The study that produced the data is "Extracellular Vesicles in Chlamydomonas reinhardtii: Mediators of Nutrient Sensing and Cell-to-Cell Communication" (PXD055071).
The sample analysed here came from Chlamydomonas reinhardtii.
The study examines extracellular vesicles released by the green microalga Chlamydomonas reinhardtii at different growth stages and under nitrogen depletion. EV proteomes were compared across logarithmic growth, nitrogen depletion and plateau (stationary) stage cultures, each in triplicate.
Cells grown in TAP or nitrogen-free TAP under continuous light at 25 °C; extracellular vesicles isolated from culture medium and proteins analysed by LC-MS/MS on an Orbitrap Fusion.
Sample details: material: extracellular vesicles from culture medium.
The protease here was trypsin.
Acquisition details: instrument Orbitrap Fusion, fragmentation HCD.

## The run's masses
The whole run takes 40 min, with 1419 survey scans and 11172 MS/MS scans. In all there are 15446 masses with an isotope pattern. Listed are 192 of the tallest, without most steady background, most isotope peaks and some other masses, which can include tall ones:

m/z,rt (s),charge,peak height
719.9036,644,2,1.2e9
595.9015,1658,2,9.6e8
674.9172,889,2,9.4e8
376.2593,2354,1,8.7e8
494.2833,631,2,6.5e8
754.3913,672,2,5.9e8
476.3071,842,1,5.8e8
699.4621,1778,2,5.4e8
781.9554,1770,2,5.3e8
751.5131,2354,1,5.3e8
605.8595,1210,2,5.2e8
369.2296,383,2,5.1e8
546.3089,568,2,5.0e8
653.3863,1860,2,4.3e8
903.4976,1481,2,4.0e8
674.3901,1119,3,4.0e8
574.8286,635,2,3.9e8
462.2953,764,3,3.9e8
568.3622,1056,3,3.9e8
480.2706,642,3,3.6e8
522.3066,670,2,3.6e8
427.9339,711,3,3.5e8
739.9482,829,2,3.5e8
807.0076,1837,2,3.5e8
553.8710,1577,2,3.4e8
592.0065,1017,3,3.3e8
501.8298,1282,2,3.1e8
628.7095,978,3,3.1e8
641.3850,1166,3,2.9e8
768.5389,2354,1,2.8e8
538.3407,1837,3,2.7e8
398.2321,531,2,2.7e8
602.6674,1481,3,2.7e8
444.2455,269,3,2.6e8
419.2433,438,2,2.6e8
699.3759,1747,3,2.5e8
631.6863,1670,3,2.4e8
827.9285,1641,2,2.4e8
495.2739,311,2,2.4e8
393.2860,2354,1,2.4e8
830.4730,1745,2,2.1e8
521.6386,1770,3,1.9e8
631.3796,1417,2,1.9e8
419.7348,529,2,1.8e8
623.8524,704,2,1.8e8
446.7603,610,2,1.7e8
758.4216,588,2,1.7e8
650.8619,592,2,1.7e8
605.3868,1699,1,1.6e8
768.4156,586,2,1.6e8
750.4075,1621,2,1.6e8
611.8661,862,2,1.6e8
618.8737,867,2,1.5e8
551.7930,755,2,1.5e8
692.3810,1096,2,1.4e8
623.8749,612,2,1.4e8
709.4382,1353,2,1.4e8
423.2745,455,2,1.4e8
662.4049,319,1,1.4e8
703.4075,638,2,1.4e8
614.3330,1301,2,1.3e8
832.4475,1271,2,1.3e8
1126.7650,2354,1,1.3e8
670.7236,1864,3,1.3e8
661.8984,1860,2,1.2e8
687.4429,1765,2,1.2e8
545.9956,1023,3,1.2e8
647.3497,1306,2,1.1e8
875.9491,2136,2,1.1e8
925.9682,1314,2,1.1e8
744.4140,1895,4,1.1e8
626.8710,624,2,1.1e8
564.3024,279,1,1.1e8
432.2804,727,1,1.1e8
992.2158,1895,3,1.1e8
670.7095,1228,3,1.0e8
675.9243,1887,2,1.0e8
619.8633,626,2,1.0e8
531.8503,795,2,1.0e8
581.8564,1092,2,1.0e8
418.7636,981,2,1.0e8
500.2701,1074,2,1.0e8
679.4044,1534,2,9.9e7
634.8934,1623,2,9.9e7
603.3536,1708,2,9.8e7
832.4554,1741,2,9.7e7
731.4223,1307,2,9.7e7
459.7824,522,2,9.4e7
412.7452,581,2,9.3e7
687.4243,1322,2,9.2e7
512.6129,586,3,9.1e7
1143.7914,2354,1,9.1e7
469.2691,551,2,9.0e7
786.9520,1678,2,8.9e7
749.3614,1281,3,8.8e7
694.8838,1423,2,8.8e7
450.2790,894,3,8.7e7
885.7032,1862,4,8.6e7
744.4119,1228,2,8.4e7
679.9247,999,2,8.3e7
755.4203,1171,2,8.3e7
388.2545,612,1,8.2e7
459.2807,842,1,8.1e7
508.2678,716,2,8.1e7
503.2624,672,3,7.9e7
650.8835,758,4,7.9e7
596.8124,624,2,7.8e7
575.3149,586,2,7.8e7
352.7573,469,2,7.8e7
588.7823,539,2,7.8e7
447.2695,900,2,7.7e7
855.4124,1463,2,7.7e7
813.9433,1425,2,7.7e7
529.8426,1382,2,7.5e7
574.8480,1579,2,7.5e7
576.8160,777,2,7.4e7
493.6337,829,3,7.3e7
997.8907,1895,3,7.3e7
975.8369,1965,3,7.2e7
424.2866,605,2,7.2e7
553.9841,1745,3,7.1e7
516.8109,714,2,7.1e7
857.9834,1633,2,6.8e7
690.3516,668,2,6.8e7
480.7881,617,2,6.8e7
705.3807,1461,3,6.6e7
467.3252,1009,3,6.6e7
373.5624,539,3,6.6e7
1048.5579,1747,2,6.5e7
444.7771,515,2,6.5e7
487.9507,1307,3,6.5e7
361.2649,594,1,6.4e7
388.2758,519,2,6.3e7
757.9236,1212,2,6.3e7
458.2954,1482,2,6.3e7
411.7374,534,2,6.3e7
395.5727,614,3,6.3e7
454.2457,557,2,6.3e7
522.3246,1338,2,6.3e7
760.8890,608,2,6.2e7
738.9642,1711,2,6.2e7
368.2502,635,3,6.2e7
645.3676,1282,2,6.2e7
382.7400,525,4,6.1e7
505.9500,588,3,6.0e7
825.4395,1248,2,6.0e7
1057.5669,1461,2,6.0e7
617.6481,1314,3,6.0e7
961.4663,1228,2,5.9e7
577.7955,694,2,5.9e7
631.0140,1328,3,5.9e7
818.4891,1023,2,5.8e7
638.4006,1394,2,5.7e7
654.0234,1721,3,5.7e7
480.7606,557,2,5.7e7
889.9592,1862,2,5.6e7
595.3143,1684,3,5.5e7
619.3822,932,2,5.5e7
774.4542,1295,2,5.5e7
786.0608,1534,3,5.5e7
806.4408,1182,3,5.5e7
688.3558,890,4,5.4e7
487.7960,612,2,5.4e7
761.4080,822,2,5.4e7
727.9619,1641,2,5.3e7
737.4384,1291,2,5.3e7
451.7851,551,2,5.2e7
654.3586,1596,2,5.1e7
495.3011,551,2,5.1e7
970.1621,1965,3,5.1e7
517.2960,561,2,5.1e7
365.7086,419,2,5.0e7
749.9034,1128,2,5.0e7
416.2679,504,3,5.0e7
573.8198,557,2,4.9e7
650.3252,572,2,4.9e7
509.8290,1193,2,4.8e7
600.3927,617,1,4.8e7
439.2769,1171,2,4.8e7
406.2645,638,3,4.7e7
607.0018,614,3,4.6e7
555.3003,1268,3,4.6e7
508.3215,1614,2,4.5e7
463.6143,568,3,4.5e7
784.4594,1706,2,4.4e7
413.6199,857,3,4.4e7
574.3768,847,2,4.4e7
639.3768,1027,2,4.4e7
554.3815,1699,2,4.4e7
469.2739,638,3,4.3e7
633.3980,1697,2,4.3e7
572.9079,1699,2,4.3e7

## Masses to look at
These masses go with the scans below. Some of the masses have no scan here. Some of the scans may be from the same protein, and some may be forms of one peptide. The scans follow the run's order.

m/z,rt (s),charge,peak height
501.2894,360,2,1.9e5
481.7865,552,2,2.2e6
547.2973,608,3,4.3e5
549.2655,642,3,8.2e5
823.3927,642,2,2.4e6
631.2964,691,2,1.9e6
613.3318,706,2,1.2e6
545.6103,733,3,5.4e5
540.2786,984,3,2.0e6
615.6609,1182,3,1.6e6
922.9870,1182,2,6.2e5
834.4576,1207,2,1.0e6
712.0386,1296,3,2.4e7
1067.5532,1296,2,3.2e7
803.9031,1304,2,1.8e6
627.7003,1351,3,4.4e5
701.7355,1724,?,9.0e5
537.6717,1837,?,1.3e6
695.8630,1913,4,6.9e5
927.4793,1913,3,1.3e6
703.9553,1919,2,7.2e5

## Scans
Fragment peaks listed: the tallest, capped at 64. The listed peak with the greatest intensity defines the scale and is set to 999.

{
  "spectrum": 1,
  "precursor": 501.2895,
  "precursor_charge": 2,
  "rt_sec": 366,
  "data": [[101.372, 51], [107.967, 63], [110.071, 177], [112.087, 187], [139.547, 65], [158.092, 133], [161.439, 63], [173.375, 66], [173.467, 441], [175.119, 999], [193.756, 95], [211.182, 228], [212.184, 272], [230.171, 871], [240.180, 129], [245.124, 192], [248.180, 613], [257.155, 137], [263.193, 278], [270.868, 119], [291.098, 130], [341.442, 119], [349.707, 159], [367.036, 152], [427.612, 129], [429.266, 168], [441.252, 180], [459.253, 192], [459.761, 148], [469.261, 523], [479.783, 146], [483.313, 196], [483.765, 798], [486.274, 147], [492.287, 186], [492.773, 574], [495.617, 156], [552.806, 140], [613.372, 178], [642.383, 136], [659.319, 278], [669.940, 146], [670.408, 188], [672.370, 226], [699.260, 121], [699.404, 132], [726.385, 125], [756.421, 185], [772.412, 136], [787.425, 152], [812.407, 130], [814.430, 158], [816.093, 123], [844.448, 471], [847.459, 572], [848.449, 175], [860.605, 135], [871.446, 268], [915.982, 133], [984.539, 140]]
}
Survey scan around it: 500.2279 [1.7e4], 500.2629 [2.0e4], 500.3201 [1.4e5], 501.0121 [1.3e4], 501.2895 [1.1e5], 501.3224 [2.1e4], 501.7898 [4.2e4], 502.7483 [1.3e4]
Fragment ions: no ion series assigned
Candidate sequences: none found

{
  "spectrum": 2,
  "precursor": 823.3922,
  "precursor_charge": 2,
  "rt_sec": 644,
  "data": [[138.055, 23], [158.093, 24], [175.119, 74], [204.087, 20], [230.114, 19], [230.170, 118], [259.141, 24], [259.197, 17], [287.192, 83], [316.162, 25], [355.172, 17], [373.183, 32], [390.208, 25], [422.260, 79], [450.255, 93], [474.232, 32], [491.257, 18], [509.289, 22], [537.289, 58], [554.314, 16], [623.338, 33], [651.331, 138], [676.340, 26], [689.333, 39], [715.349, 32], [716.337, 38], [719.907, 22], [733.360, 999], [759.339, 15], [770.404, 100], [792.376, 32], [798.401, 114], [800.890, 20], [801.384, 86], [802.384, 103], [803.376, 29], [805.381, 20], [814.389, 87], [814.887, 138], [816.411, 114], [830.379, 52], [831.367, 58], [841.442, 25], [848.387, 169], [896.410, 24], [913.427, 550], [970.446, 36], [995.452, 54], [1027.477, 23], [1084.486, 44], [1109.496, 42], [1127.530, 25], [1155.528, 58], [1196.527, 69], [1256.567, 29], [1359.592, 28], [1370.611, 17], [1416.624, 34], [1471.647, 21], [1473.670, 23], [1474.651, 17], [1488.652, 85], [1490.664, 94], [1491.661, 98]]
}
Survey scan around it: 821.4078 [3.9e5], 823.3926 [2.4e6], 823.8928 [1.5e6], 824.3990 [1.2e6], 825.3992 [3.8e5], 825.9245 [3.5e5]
Fragment ions:
y1-NH3	158.093
y1	175.119
internal GAT	230.114
cleaved tag	230.170
y2-NH3	259.141
a1	259.197
b1	287.192
y3-NH3	316.162
y4-NH3	373.183
y4	390.208
a2	422.260
b2	450.255
y5-NH3	474.232
y5	491.257
a3	509.289
b3	537.289
a4	623.338
b4	651.331
y8	676.340
y9-H2O	715.349
y9-NH3	716.337
y9	733.360
a5	770.404
b5	798.401
precursor-H2O^2+	814.389
precursor-NH3^2+	814.887
y10-H2O	830.379
y10-NH3	831.367
y10	848.387
b6	913.427
b7	970.446
y11	995.452
b8	1027.477
b9	1084.486
y12	1109.496
a10	1127.530
b10	1155.528
y13	1196.527
b11	1256.567
y14	1359.592
b13	1370.611
Candidate sequences:
- (+229.16)-GYSNFN(+0.98)GGGATGGTR: 99%
Source protein: Uncharacterized protein (CHLRE_02g092650v5, A8I9E5)

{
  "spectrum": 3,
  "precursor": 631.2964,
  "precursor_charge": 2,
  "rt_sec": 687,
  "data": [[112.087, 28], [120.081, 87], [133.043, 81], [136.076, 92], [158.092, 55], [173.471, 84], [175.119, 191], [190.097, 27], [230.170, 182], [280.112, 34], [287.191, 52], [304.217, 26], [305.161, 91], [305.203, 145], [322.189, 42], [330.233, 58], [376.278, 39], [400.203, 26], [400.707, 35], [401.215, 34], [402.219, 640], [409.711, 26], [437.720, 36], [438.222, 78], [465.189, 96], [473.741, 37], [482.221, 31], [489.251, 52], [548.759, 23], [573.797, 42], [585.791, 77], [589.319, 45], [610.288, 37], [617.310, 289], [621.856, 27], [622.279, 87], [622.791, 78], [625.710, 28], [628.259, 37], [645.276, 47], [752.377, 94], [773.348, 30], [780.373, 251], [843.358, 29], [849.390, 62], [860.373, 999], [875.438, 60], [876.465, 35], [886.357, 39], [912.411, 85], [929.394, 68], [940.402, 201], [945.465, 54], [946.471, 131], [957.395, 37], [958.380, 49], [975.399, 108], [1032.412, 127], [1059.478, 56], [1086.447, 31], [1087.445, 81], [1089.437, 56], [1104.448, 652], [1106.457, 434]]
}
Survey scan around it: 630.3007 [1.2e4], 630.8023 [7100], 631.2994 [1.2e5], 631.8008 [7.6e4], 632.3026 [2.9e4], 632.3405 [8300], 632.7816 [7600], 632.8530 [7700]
Fragment ions:
imm R-NH3	112.087
imm F	120.081
imm C(cam)	133.043
imm Y	136.076
y1-NH3	158.092
y1	175.119
cleaved tag	230.170
b1	287.191
y2-NH3	305.161
y2	322.189
b2	402.219
y3-NH3	465.189
y3	482.221
b3	489.251
a4	589.319
b4	617.310
y4-NH3	628.259
y4	645.276
a5	752.377
y5	773.348
b5	780.373
y6	860.373
a6	912.411
b6	940.402
y7-H2O	957.395
y7-NH3	958.380
y7	975.399
Candidate sequences:
- (+229.16)-GN(+0.98)SQYC(+57.02)FR: 99%
Source protein: Pherophorin domain-containing protein (CHLRE_06g299150v5, A0A2K3DQU3)

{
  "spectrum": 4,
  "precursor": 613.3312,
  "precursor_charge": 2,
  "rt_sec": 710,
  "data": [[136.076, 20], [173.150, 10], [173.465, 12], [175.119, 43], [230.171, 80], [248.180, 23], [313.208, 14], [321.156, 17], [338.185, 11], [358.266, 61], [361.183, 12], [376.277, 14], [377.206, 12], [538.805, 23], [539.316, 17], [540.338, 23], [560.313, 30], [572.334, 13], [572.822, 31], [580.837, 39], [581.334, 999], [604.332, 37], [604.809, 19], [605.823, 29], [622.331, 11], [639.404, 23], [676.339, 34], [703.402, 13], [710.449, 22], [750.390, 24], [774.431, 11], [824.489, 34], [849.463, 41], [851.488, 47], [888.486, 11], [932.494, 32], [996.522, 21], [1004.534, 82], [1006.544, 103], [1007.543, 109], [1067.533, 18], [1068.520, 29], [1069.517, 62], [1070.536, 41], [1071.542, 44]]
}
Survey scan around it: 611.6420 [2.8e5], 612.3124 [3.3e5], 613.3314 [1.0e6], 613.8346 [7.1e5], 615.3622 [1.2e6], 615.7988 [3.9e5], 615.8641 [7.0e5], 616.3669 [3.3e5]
Fragment ions:
imm Y	136.076
y1	175.119
cleaved tag	230.171
y2-NH3	321.156
y2	338.185
b1	377.206
b3-CH4SO	540.338
precursor-CH4SO^2+	581.334
b3	604.332
y5	622.331
b4-CH4SO	639.404
b4	703.402
y6	750.390
b5	774.431
b6-CH4SO	824.489
y7	849.463
b6	888.486
Candidate sequences:
- (+229.16)-M(+15.99)VQVANYR: 90%
Source protein: Peptidase M43 pregnancy-associated plasma-A domain-containing protein (CHLRE_14g631350v5, A0A2K3CYS6)

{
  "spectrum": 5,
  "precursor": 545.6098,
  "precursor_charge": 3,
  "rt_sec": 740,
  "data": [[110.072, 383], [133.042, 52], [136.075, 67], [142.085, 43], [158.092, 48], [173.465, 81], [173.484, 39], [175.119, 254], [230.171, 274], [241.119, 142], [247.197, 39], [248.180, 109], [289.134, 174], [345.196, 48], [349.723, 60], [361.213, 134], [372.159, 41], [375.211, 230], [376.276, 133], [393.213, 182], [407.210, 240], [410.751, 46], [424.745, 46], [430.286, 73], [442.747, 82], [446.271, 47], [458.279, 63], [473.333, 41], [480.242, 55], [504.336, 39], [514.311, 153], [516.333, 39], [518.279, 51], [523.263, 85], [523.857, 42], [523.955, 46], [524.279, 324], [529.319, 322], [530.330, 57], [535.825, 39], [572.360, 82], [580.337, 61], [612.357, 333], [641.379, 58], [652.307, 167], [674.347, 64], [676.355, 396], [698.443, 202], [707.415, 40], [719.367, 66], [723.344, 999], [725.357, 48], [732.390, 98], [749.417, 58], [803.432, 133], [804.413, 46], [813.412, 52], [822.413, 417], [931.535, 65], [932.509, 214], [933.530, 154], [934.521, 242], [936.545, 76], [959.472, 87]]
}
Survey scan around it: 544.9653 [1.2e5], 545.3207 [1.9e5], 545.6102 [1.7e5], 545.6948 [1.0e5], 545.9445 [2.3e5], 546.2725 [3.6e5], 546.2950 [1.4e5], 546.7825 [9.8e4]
Fragment ions:
imm H	110.072
imm Y	136.075
y1-NH3	158.092
y1	175.119
cleaved tag	230.171
b1	345.196
b5^2+	407.210
a2	430.286
b2	458.279
y8^2+	480.242
y4	523.263
precursor-CH4SO^3+	524.279
b3	529.319
b4-CH4SO	612.357
y5	652.307
b4	676.355
y6	723.344
b5-CH4SO	749.417
b5	813.412
y7	822.413
y8	959.472
Candidate sequences:
- (+229.16)-DIAM(+15.99)HVAEQGYR: 99%
Source protein: Dienelactone hydrolase domain-containing protein (CHLRE_06g258600v5, A0A2K3DMK7)

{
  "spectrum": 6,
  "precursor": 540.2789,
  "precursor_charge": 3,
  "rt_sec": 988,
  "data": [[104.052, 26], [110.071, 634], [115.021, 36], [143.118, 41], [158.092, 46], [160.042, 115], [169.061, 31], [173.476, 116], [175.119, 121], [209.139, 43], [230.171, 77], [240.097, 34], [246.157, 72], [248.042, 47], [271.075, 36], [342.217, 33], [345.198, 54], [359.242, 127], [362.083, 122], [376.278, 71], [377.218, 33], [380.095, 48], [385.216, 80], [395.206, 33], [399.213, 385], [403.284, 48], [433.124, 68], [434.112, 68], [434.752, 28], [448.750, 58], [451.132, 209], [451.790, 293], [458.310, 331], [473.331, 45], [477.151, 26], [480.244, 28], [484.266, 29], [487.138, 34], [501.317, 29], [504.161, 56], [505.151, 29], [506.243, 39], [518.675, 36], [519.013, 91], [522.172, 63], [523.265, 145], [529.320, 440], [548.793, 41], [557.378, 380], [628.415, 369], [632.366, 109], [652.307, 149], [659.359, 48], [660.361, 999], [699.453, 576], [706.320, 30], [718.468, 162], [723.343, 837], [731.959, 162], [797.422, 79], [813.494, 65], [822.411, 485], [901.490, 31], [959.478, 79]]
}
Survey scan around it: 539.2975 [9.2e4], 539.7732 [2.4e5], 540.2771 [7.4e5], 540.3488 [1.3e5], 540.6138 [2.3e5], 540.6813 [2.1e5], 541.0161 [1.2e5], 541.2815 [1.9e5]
Against scan 5, this peptide measures about 15.99 Da lighter. The peaks in common include that scan's b3, y1, y4, y5, y6, y7, y8 and y8^2+. Shifted by that mass, divided by the ion's charge: that scan's b4 to 660.361, b5 to 797.422, b5^2+ to 399.213.
Fragment ions:
imm M	104.052
imm H	110.071
y1-NH3	158.092
y1	175.119
cleaved tag	230.171
b1	345.198
y3	395.206
b5^2+	399.213
b6^2+	448.750
y8^2+	480.244
b7^2+	484.266
a3	501.317
y4-NH3	506.243
y4	523.265
b3	529.320
b8^2+	548.793
a4	632.366
y5	652.307
b4	660.361
y6-NH3	706.320
y6	723.343
b5	797.422
y7	822.411
y8	959.478
Candidate sequences:
- (+229.16)-DIAMHVAEQGYR: 99%
Source protein: Dienelactone hydrolase domain-containing protein (CHLRE_06g258600v5, A0A2K3DMK7)

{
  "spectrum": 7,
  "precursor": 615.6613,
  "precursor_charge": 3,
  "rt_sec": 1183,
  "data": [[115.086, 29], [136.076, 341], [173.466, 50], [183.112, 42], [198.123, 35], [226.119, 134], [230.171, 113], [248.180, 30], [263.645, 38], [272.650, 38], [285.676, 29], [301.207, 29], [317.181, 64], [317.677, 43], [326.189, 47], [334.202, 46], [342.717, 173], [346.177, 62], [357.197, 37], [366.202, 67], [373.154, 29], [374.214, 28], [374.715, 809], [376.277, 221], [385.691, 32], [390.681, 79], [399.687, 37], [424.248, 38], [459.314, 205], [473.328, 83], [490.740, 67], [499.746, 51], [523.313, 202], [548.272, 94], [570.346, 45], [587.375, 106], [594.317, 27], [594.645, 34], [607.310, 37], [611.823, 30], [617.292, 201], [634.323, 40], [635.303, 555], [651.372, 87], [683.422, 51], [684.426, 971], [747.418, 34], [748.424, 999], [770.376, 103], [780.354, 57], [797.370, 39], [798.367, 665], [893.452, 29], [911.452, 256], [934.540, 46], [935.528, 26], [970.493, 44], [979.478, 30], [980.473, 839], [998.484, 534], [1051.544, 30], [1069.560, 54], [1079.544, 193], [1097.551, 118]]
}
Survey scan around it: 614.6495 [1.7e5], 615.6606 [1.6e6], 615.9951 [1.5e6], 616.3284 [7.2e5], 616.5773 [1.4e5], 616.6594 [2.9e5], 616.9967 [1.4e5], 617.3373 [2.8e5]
Fragment ions:
imm Y	136.076
internal PQ-CO	198.123
internal PQ	226.119
cleaved tag	230.171
b1	301.207
y3-NH3^2+	317.677
y3^2+	326.189
y4-CH4SO^2+	342.717
y4-NH3^2+	366.202
internal PQM(+15.99)	373.154
y4^2+	374.715
y1	376.277
y5^2+	424.248
y2-CH4SO	459.314
y2	523.313
b3	548.272
y3-CH4SO	587.375
a4	607.310
b4-H2O	617.292
b4	635.303
y3	651.372
y4-CH4SO	684.426
y4	748.424
a5	770.376
b5-H2O	780.354
b5	798.367
b6	911.452
a7	970.493
b7-H2O	980.473
b7	998.484
a8	1069.560
b8-H2O	1079.544
b8	1097.551
Candidate sequences:
- (+229.16)-ASC(+57.02)SYLSVPQM(+15.99)K(+229.16): 99%
Source protein: EF-hand domain-containing protein (CHLRE_17g724750v5, A8J6L6)

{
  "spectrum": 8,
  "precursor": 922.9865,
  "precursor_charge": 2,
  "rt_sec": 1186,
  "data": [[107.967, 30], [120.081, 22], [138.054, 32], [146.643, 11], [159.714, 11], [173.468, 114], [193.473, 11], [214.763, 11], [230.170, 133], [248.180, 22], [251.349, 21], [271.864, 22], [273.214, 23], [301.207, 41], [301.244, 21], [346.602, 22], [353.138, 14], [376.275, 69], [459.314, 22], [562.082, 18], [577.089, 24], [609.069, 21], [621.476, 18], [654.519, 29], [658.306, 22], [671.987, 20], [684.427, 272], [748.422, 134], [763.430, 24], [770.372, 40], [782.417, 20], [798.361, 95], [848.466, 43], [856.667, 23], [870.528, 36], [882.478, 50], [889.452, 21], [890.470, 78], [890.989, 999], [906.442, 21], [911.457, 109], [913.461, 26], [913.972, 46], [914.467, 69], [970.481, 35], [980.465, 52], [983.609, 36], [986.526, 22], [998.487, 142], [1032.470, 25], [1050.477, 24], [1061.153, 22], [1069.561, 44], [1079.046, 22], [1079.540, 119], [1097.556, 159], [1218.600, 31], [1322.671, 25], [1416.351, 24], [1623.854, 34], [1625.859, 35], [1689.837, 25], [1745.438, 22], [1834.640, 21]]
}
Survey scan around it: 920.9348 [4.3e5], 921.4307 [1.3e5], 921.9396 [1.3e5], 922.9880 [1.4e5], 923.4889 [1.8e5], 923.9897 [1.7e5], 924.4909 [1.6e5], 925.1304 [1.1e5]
The same neutral mass as scan 7, at another charge and at about the same time. Recurring here: scan 7's b1, b5, b6, b7, b8, y1 and y4.
Fragment ions:
cleaved tag	230.170
a1	273.214
b1	301.207
y1	376.275
y2-CH4SO	459.314
y4-CH4SO	684.427
y4	748.422
a5	770.372
b5	798.361
y6-CH4SO	870.528
precursor-CH4SO^2+	890.989
b6	911.457
precursor-H2O^2+	913.972
precursor-NH3^2+	914.467
b7-H2O	980.465
y7-CH4SO	983.609
b7	998.487
a8	1069.561
b8-H2O	1079.540
b8	1097.556
b10	1322.671
Candidate sequences:
- (+229.16)-ASC(+57.02)SYLSVPQM(+15.99)K(+229.16): 99%
Source protein: EF-hand domain-containing protein (CHLRE_17g724750v5, A8J6L6)

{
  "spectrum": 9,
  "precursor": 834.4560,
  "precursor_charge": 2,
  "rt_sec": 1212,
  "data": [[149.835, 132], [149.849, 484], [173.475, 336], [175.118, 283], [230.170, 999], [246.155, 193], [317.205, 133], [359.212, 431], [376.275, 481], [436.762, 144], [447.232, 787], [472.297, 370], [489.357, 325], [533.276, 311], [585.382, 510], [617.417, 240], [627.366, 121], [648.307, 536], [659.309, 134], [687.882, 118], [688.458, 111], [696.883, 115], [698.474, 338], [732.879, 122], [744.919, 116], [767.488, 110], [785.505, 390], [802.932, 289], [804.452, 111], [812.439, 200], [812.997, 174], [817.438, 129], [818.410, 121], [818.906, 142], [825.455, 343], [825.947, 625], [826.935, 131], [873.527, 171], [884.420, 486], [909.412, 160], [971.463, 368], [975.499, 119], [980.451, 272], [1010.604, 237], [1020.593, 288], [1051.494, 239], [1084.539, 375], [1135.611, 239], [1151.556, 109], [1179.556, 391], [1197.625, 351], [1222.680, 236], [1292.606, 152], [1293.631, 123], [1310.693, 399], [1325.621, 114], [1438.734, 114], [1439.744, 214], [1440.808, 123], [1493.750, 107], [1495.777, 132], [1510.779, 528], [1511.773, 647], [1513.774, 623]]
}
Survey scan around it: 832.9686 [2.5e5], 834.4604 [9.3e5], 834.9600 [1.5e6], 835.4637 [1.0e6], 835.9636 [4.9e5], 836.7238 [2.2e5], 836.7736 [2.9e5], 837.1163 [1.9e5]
Fragment ions:
cleaved tag	230.170
b1	317.205
y1	376.275
y2	489.357
b3	533.276
y3	617.417
b4	648.307
y4	688.458
precursor-H2O^2+	825.455
precursor-NH3^2+	825.947
y6	873.527
b6	909.412
b7	980.451
y7	1020.593
b8	1051.494
y8	1135.611
a9	1151.556
b9	1179.556
Candidate sequences:
- (+229.16)-STDDFNAAQLK(+229.16): 99%
Source protein: AAA+ ATPase domain-containing protein (CHLRE_10g439150v5, A8IIP7)

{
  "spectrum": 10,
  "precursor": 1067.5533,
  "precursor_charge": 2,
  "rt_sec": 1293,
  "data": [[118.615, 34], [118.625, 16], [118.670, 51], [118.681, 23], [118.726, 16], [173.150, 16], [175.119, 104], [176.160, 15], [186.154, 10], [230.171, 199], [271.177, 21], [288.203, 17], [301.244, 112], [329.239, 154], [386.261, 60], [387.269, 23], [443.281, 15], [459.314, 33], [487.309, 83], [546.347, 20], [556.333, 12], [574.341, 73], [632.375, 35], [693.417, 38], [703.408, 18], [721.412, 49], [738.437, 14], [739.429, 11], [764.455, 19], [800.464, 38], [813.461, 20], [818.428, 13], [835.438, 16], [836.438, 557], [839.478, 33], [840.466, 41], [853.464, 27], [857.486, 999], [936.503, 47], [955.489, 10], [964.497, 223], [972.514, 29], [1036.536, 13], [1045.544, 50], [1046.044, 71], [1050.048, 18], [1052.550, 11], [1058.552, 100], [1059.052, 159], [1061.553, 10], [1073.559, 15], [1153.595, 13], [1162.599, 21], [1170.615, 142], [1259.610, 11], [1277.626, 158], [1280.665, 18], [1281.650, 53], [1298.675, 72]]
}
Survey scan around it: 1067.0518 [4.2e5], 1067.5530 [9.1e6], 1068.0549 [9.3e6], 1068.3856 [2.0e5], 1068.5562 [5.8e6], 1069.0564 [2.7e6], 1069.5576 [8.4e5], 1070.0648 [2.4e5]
Fragment ions:
y1	175.119
cleaved tag	230.171
y2-NH3	271.177
y2	288.203
a1	301.244
b1	329.239
b2	386.261
y3	387.269
a3	459.314
b3	487.309
a4	546.347
b4-H2O	556.333
b4	574.341
y6	632.375
a5	693.417
y7	703.408
b5	721.412
y8	800.464
b6-H2O	818.428
b6	836.438
y9-H2O	839.478
y9-NH3	840.466
y9	857.486
a7	936.503
y10-NH3	955.489
b7	964.497
y10	972.514
precursor-H2O^2+	1058.552
precursor-NH3^2+	1059.052
b8	1061.553
y11	1073.559
y12-NH3	1153.595
b9	1162.599
y12	1170.615
b10-H2O	1259.610
b10	1277.626
y13-H2O	1280.665
y13-NH3	1281.650
y13	1298.675
Candidate sequences:
- (+229.16)-VGTSFDQPTDGPAGSTVLR: 99%
Source protein: Pherophorin domain-containing protein (CHLRE_06g299150v5, A0A2K3DQU3)

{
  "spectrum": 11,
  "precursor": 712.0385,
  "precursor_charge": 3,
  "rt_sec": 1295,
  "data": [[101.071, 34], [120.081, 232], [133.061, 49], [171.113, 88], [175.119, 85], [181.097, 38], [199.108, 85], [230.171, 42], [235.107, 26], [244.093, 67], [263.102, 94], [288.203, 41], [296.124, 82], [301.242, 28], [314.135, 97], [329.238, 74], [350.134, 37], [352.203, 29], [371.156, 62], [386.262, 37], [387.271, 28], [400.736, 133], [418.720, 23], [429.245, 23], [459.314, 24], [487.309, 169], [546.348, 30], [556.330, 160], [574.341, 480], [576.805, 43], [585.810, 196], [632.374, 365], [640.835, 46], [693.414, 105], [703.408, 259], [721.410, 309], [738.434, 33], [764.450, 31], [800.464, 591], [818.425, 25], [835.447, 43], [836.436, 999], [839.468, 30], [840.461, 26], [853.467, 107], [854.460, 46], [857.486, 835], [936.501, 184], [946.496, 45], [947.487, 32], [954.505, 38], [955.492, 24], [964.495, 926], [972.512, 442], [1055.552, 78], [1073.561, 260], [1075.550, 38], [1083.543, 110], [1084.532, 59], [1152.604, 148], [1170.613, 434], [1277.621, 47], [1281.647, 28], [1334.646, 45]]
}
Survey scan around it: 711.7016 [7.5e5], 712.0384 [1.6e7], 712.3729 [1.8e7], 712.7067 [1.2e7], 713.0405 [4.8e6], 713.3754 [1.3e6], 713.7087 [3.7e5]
Same neutral mass as scan 10, at another charge and at about the same time. Shared peaks include that scan's y3, y6, y7, y8, y9, y10, y11 and y12.
Fragment ions:
imm Q	101.071
imm F	120.081
internal PT-CO	171.113
y1	175.119
internal PT-H2O	181.097
internal PT	199.108
cleaved tag	230.171
internal SF	235.107
internal DQ	244.093
internal FD	263.102
y2	288.203
internal PTD-H2O	296.124
a1	301.242
internal PTD	314.135
b1	329.238
internal SFD	350.134
internal PTDG	371.156
b2	386.262
y3	387.271
y8^2+	400.736
y9^2+	429.245
a3	459.314
b3	487.309
a4	546.348
b4-H2O	556.330
b4	574.341
y12-H2O^2+	576.805
y12^2+	585.810
y6	632.374
y13-H2O^2+	640.835
a5	693.414
y7	703.408
b5	721.410
y8	800.464
b6-H2O	818.425
b6	836.436
y9-H2O	839.468
y9-NH3	840.461
y9	857.486
a7	936.501
y10-H2O	954.505
y10-NH3	955.492
b7	964.495
y10	972.512
y11-H2O	1055.552
y11	1073.561
y12-H2O	1152.604
y12	1170.613
b10	1277.621
y13-NH3	1281.647
b11	1334.646
Candidate sequences:
- (+229.16)-VGTSFDQPTDGPAGSTVLR: 99%
Source protein: Pherophorin domain-containing protein (CHLRE_06g299150v5, A0A2K3DQU3)

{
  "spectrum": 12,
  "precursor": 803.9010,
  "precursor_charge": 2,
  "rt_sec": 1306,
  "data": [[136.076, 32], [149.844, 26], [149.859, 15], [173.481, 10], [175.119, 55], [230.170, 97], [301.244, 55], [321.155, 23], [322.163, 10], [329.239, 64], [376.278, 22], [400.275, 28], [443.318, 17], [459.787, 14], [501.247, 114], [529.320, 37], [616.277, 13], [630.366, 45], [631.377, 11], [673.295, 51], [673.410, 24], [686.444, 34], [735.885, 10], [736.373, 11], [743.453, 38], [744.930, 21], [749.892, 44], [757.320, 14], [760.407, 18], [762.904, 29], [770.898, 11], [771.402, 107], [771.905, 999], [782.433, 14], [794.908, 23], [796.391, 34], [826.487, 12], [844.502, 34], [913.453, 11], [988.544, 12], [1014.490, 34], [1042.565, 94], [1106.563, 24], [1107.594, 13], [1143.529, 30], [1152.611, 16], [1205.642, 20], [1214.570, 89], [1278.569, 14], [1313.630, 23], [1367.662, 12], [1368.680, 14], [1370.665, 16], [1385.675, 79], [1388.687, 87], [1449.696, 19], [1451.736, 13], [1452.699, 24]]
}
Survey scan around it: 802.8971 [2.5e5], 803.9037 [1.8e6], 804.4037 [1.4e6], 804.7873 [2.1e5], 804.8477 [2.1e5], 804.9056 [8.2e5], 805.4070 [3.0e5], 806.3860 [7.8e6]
Fragment ions:
imm Y	136.076
y1	175.119
cleaved tag	230.170
a1	301.244
y2-NH3	321.155
b1	329.239
b2	400.275
y3	501.247
b3	529.320
y4	616.277
b4	630.366
b5	743.453
precursor-CH4SO^2+	771.905
precursor-H2O^2+	794.908
b6-H2O	826.487
b6	844.502
y8-CH4SO	1014.490
b8-CH4SO	1042.565
b8	1106.563
y9-CH4SO	1143.529
y10-CH4SO	1214.570
y10	1278.569
Candidate sequences:
- (+229.16)-VAETLTM(+15.99)DYYR: 99%
Source protein: UDP-glucuronate decarboxylase (CHLRE_03g169400v5, A8IEW6)

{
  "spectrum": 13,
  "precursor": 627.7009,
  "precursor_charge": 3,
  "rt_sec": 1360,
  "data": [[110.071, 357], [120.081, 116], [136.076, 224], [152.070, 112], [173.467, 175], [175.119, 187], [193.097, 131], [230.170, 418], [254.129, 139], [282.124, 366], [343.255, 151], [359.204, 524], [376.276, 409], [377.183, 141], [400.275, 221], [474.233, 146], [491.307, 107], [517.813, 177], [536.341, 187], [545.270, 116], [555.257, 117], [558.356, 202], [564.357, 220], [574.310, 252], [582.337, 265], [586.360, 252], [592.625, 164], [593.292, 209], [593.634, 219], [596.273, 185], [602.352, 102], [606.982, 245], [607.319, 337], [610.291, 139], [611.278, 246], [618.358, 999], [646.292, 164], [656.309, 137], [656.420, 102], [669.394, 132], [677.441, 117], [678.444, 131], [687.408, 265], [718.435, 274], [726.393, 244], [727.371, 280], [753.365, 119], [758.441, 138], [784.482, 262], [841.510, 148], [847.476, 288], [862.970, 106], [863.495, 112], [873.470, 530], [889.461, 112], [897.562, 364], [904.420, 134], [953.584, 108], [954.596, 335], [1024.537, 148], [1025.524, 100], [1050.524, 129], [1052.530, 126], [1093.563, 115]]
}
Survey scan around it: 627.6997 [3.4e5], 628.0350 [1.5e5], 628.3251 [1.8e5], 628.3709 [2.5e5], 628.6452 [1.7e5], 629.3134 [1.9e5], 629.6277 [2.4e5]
Fragment ions:
imm H	110.071
cleaved tag	230.170
y1	376.276
y2	491.307
b8^2+	517.813
b9^2+	582.337
b4	656.420
y4	718.435
b6	784.482
y5	847.476
b7	897.562
Candidate sequences:
- (+229.16)-VEVVAGLHEVQDK(+229.16): 99%
Source protein: Uncharacterized protein (CHLRE_07g319300v5, A0A2K3DIY0)

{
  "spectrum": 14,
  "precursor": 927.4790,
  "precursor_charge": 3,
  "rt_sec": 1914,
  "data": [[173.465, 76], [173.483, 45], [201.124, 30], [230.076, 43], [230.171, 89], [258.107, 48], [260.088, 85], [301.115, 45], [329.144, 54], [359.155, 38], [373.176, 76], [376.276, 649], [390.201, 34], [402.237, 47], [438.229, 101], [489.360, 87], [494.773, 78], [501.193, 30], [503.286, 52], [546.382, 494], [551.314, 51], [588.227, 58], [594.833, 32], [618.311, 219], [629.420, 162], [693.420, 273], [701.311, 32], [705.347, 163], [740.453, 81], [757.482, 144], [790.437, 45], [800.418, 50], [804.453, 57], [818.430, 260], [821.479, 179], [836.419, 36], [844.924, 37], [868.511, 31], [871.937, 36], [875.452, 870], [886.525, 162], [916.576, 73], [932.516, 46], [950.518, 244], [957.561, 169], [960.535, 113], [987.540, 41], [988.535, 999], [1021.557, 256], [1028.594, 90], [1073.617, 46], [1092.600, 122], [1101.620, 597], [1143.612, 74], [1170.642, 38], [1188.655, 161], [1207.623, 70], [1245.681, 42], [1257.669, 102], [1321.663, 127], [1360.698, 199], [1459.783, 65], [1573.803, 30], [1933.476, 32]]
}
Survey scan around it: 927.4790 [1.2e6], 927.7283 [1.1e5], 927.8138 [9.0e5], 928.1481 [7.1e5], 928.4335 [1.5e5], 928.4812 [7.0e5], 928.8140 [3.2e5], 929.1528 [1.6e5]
Fragment ions:
internal SL	201.124
internal ND	230.076
cleaved tag	230.171
internal EQ	258.107
internal SGD	260.088
internal NDA	301.115
internal DVN	329.144
internal SGDV	359.155
y1	376.276
b1	390.201
y2	489.360
b2	503.286
y3	546.382
b3	618.311
y4-CH4SO	629.420
y4	693.420
b4	705.347
y5-CH4SO	757.482
a5	790.437
b5-H2O	800.418
y5-NH3	804.453
b5	818.430
y5	821.479
b6	875.452
y6-CH4SO	886.525
y6-H2O	932.516
y6	950.518
y7-CH4SO	957.561
a7	960.535
b7	988.535
y7	1021.557
y8-CH4SO	1028.594
y8	1092.600
b8	1101.620
b9-H2O	1170.642
b9	1188.655
y9	1207.623
b10	1245.681
y10-CH4SO	1257.669
y10	1321.663
b11	1360.698
b12	1459.783
b13	1573.803
Candidate sequences:
- (+229.16)-C(+57.02)LDSLGLISGDVNDAAEQM(+15.99)GIK(+229.16): 99%
Source protein: Pherophorin domain-containing protein (CHLRE_06g299150v5, A0A2K3DQU3)

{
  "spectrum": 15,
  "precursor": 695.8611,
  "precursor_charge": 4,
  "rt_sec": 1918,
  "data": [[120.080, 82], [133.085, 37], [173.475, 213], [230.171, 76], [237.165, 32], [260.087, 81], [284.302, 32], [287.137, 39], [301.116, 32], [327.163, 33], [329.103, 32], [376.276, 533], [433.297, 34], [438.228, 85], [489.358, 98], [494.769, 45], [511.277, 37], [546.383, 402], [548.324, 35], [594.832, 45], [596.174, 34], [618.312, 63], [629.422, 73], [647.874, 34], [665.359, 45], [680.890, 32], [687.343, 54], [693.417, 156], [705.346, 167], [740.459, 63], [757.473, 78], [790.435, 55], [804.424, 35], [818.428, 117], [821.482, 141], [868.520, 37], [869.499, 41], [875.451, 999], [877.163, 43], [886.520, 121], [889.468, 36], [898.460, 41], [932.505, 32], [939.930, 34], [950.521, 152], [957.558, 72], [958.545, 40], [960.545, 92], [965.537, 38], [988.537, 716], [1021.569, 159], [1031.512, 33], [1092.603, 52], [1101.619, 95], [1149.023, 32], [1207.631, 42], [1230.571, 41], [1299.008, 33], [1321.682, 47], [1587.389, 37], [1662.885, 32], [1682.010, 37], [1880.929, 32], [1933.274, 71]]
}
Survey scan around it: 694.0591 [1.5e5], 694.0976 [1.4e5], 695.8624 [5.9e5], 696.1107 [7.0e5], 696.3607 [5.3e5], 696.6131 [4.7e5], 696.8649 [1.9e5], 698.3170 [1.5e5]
The same neutral mass as scan 14, at another charge and at about the same time. The peaks in common include that scan's y3, y4, y5, y6, y7, y8, y9 and y10.
Fragment ions:
cleaved tag	230.171
internal SGD	260.087
internal NDA	301.116
y1	376.276
y2	489.358
y7^2+	511.277
y3	546.383
b3	618.312
y4-CH4SO	629.422
b4-H2O	687.343
y4	693.417
b4	705.346
a5	790.435
b5	818.428
y5	821.482
b6	875.451
y6-CH4SO	886.520
y6-H2O	932.505
y6	950.521
y7-CH4SO	957.558
a7	960.545
b7	988.537
y7	1021.569
y8	1092.603
b8	1101.619
y9	1207.631
y10	1321.682
Candidate sequences:
- (+229.16)-C(+57.02)LDSLGLISGDVNDAAEQM(+15.99)GIK(+229.16): 99%
Source protein: Pherophorin domain-containing protein (CHLRE_06g299150v5, A0A2K3DQU3)

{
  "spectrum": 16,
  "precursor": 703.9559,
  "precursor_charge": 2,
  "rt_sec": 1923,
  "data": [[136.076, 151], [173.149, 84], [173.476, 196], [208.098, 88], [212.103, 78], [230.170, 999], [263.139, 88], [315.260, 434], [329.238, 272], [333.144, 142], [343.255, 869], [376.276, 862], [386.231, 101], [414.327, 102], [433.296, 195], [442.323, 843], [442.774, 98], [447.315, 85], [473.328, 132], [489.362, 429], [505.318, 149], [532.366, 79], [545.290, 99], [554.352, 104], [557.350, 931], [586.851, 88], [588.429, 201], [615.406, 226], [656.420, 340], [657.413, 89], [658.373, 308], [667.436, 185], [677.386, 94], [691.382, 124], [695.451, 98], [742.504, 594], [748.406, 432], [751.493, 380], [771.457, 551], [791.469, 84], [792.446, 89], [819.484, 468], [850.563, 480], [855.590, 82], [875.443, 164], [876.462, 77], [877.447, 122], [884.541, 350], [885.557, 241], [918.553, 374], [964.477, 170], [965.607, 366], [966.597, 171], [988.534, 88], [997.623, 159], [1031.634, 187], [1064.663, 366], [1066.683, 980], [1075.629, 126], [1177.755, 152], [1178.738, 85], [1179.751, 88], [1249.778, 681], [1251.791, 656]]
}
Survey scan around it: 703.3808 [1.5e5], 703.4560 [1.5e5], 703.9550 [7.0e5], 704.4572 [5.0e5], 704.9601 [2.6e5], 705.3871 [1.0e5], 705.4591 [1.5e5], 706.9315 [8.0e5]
Fragment ions:
imm Y	136.076
cleaved tag	230.170
internal VY	263.139
a1	315.260
b1	343.255
y1	376.276
a2	414.327
b2	442.323
y2	489.362
b3	557.350
y3	588.429
b4	656.420
y4	751.493
b5	819.484
y5	850.563
b6	918.553
b7	1031.634
y7	1064.663
Candidate sequences:
- (+229.16)-LVDVYVLK(+229.16): 99%
Source protein: FCP1 homology domain-containing protein (CHLRE_06g284450v5, A0A2K3DPV7)

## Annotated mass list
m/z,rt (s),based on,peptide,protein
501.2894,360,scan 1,unknown,-
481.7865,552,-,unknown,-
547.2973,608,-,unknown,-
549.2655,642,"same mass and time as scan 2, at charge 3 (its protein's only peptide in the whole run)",(+229.16)-GYSNFN(+0.98)GGGATGGTR,Uncharacterized protein (A8I9E5) (rests on one peptide)
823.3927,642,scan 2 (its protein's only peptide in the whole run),(+229.16)-GYSNFN(+0.98)GGGATGGTR,Uncharacterized protein (A8I9E5) (rests on one peptide)
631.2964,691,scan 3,(+229.16)-GN(+0.98)SQYC(+57.02)FR,Pherophorin domain-containing protein (A0A2K3DQU3)
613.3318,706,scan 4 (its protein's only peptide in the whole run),(+229.16)-M(+15.99)VQVANYR,Peptidase M43 pregnancy-associated plasma-A domain-containing protein (A0A2K3CYS6) (rests on one peptide)
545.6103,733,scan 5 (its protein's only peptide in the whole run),(+229.16)-DIAM(+15.99)HVAEQGYR,Dienelactone hydrolase domain-containing protein (A0A2K3DMK7) (rests on one peptide)
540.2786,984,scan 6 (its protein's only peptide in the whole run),(+229.16)-DIAMHVAEQGYR,Dienelactone hydrolase domain-containing protein (A0A2K3DMK7) (rests on one peptide)
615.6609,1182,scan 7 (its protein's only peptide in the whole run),(+229.16)-ASC(+57.02)SYLSVPQM(+15.99)K(+229.16),EF-hand domain-containing protein (A8J6L6) (rests on one peptide)
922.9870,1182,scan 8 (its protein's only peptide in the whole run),(+229.16)-ASC(+57.02)SYLSVPQM(+15.99)K(+229.16),EF-hand domain-containing protein (A8J6L6) (rests on one peptide)
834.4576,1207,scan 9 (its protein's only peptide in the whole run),(+229.16)-STDDFNAAQLK(+229.16),AAA+ ATPase domain-containing protein (A8IIP7) (rests on one peptide)
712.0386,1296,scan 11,(+229.16)-VGTSFDQPTDGPAGSTVLR,Pherophorin domain-containing protein (A0A2K3DQU3)
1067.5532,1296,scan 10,(+229.16)-VGTSFDQPTDGPAGSTVLR,Pherophorin domain-containing protein (A0A2K3DQU3)
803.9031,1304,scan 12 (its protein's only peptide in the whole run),(+229.16)-VAETLTM(+15.99)DYYR,UDP-glucuronate decarboxylase (A8IEW6) (rests on one peptide)
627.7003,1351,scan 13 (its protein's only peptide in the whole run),(+229.16)-VEVVAGLHEVQDK(+229.16),Uncharacterized protein (A0A2K3DIY0) (rests on one peptide)
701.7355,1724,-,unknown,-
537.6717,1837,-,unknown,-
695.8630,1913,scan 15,(+229.16)-C(+57.02)LDSLGLISGDVNDAAEQM(+15.99)GIK(+229.16),Pherophorin domain-containing protein (A0A2K3DQU3)
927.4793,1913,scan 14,(+229.16)-C(+57.02)LDSLGLISGDVNDAAEQM(+15.99)GIK(+229.16),Pherophorin domain-containing protein (A0A2K3DQU3)
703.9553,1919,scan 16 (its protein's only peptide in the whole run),(+229.16)-LVDVYVLK(+229.16),FCP1 homology domain-containing protein (A0A2K3DPV7) (rests on one peptide)

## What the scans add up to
- Scans 3, 10, 11, 14 and 15: 3 peptides of Pherophorin domain-containing protein (CHLRE_06g299150v5, A0A2K3DQU3). These scans cover residues 60-67, 115-133 and 301-322 of its 572 residues.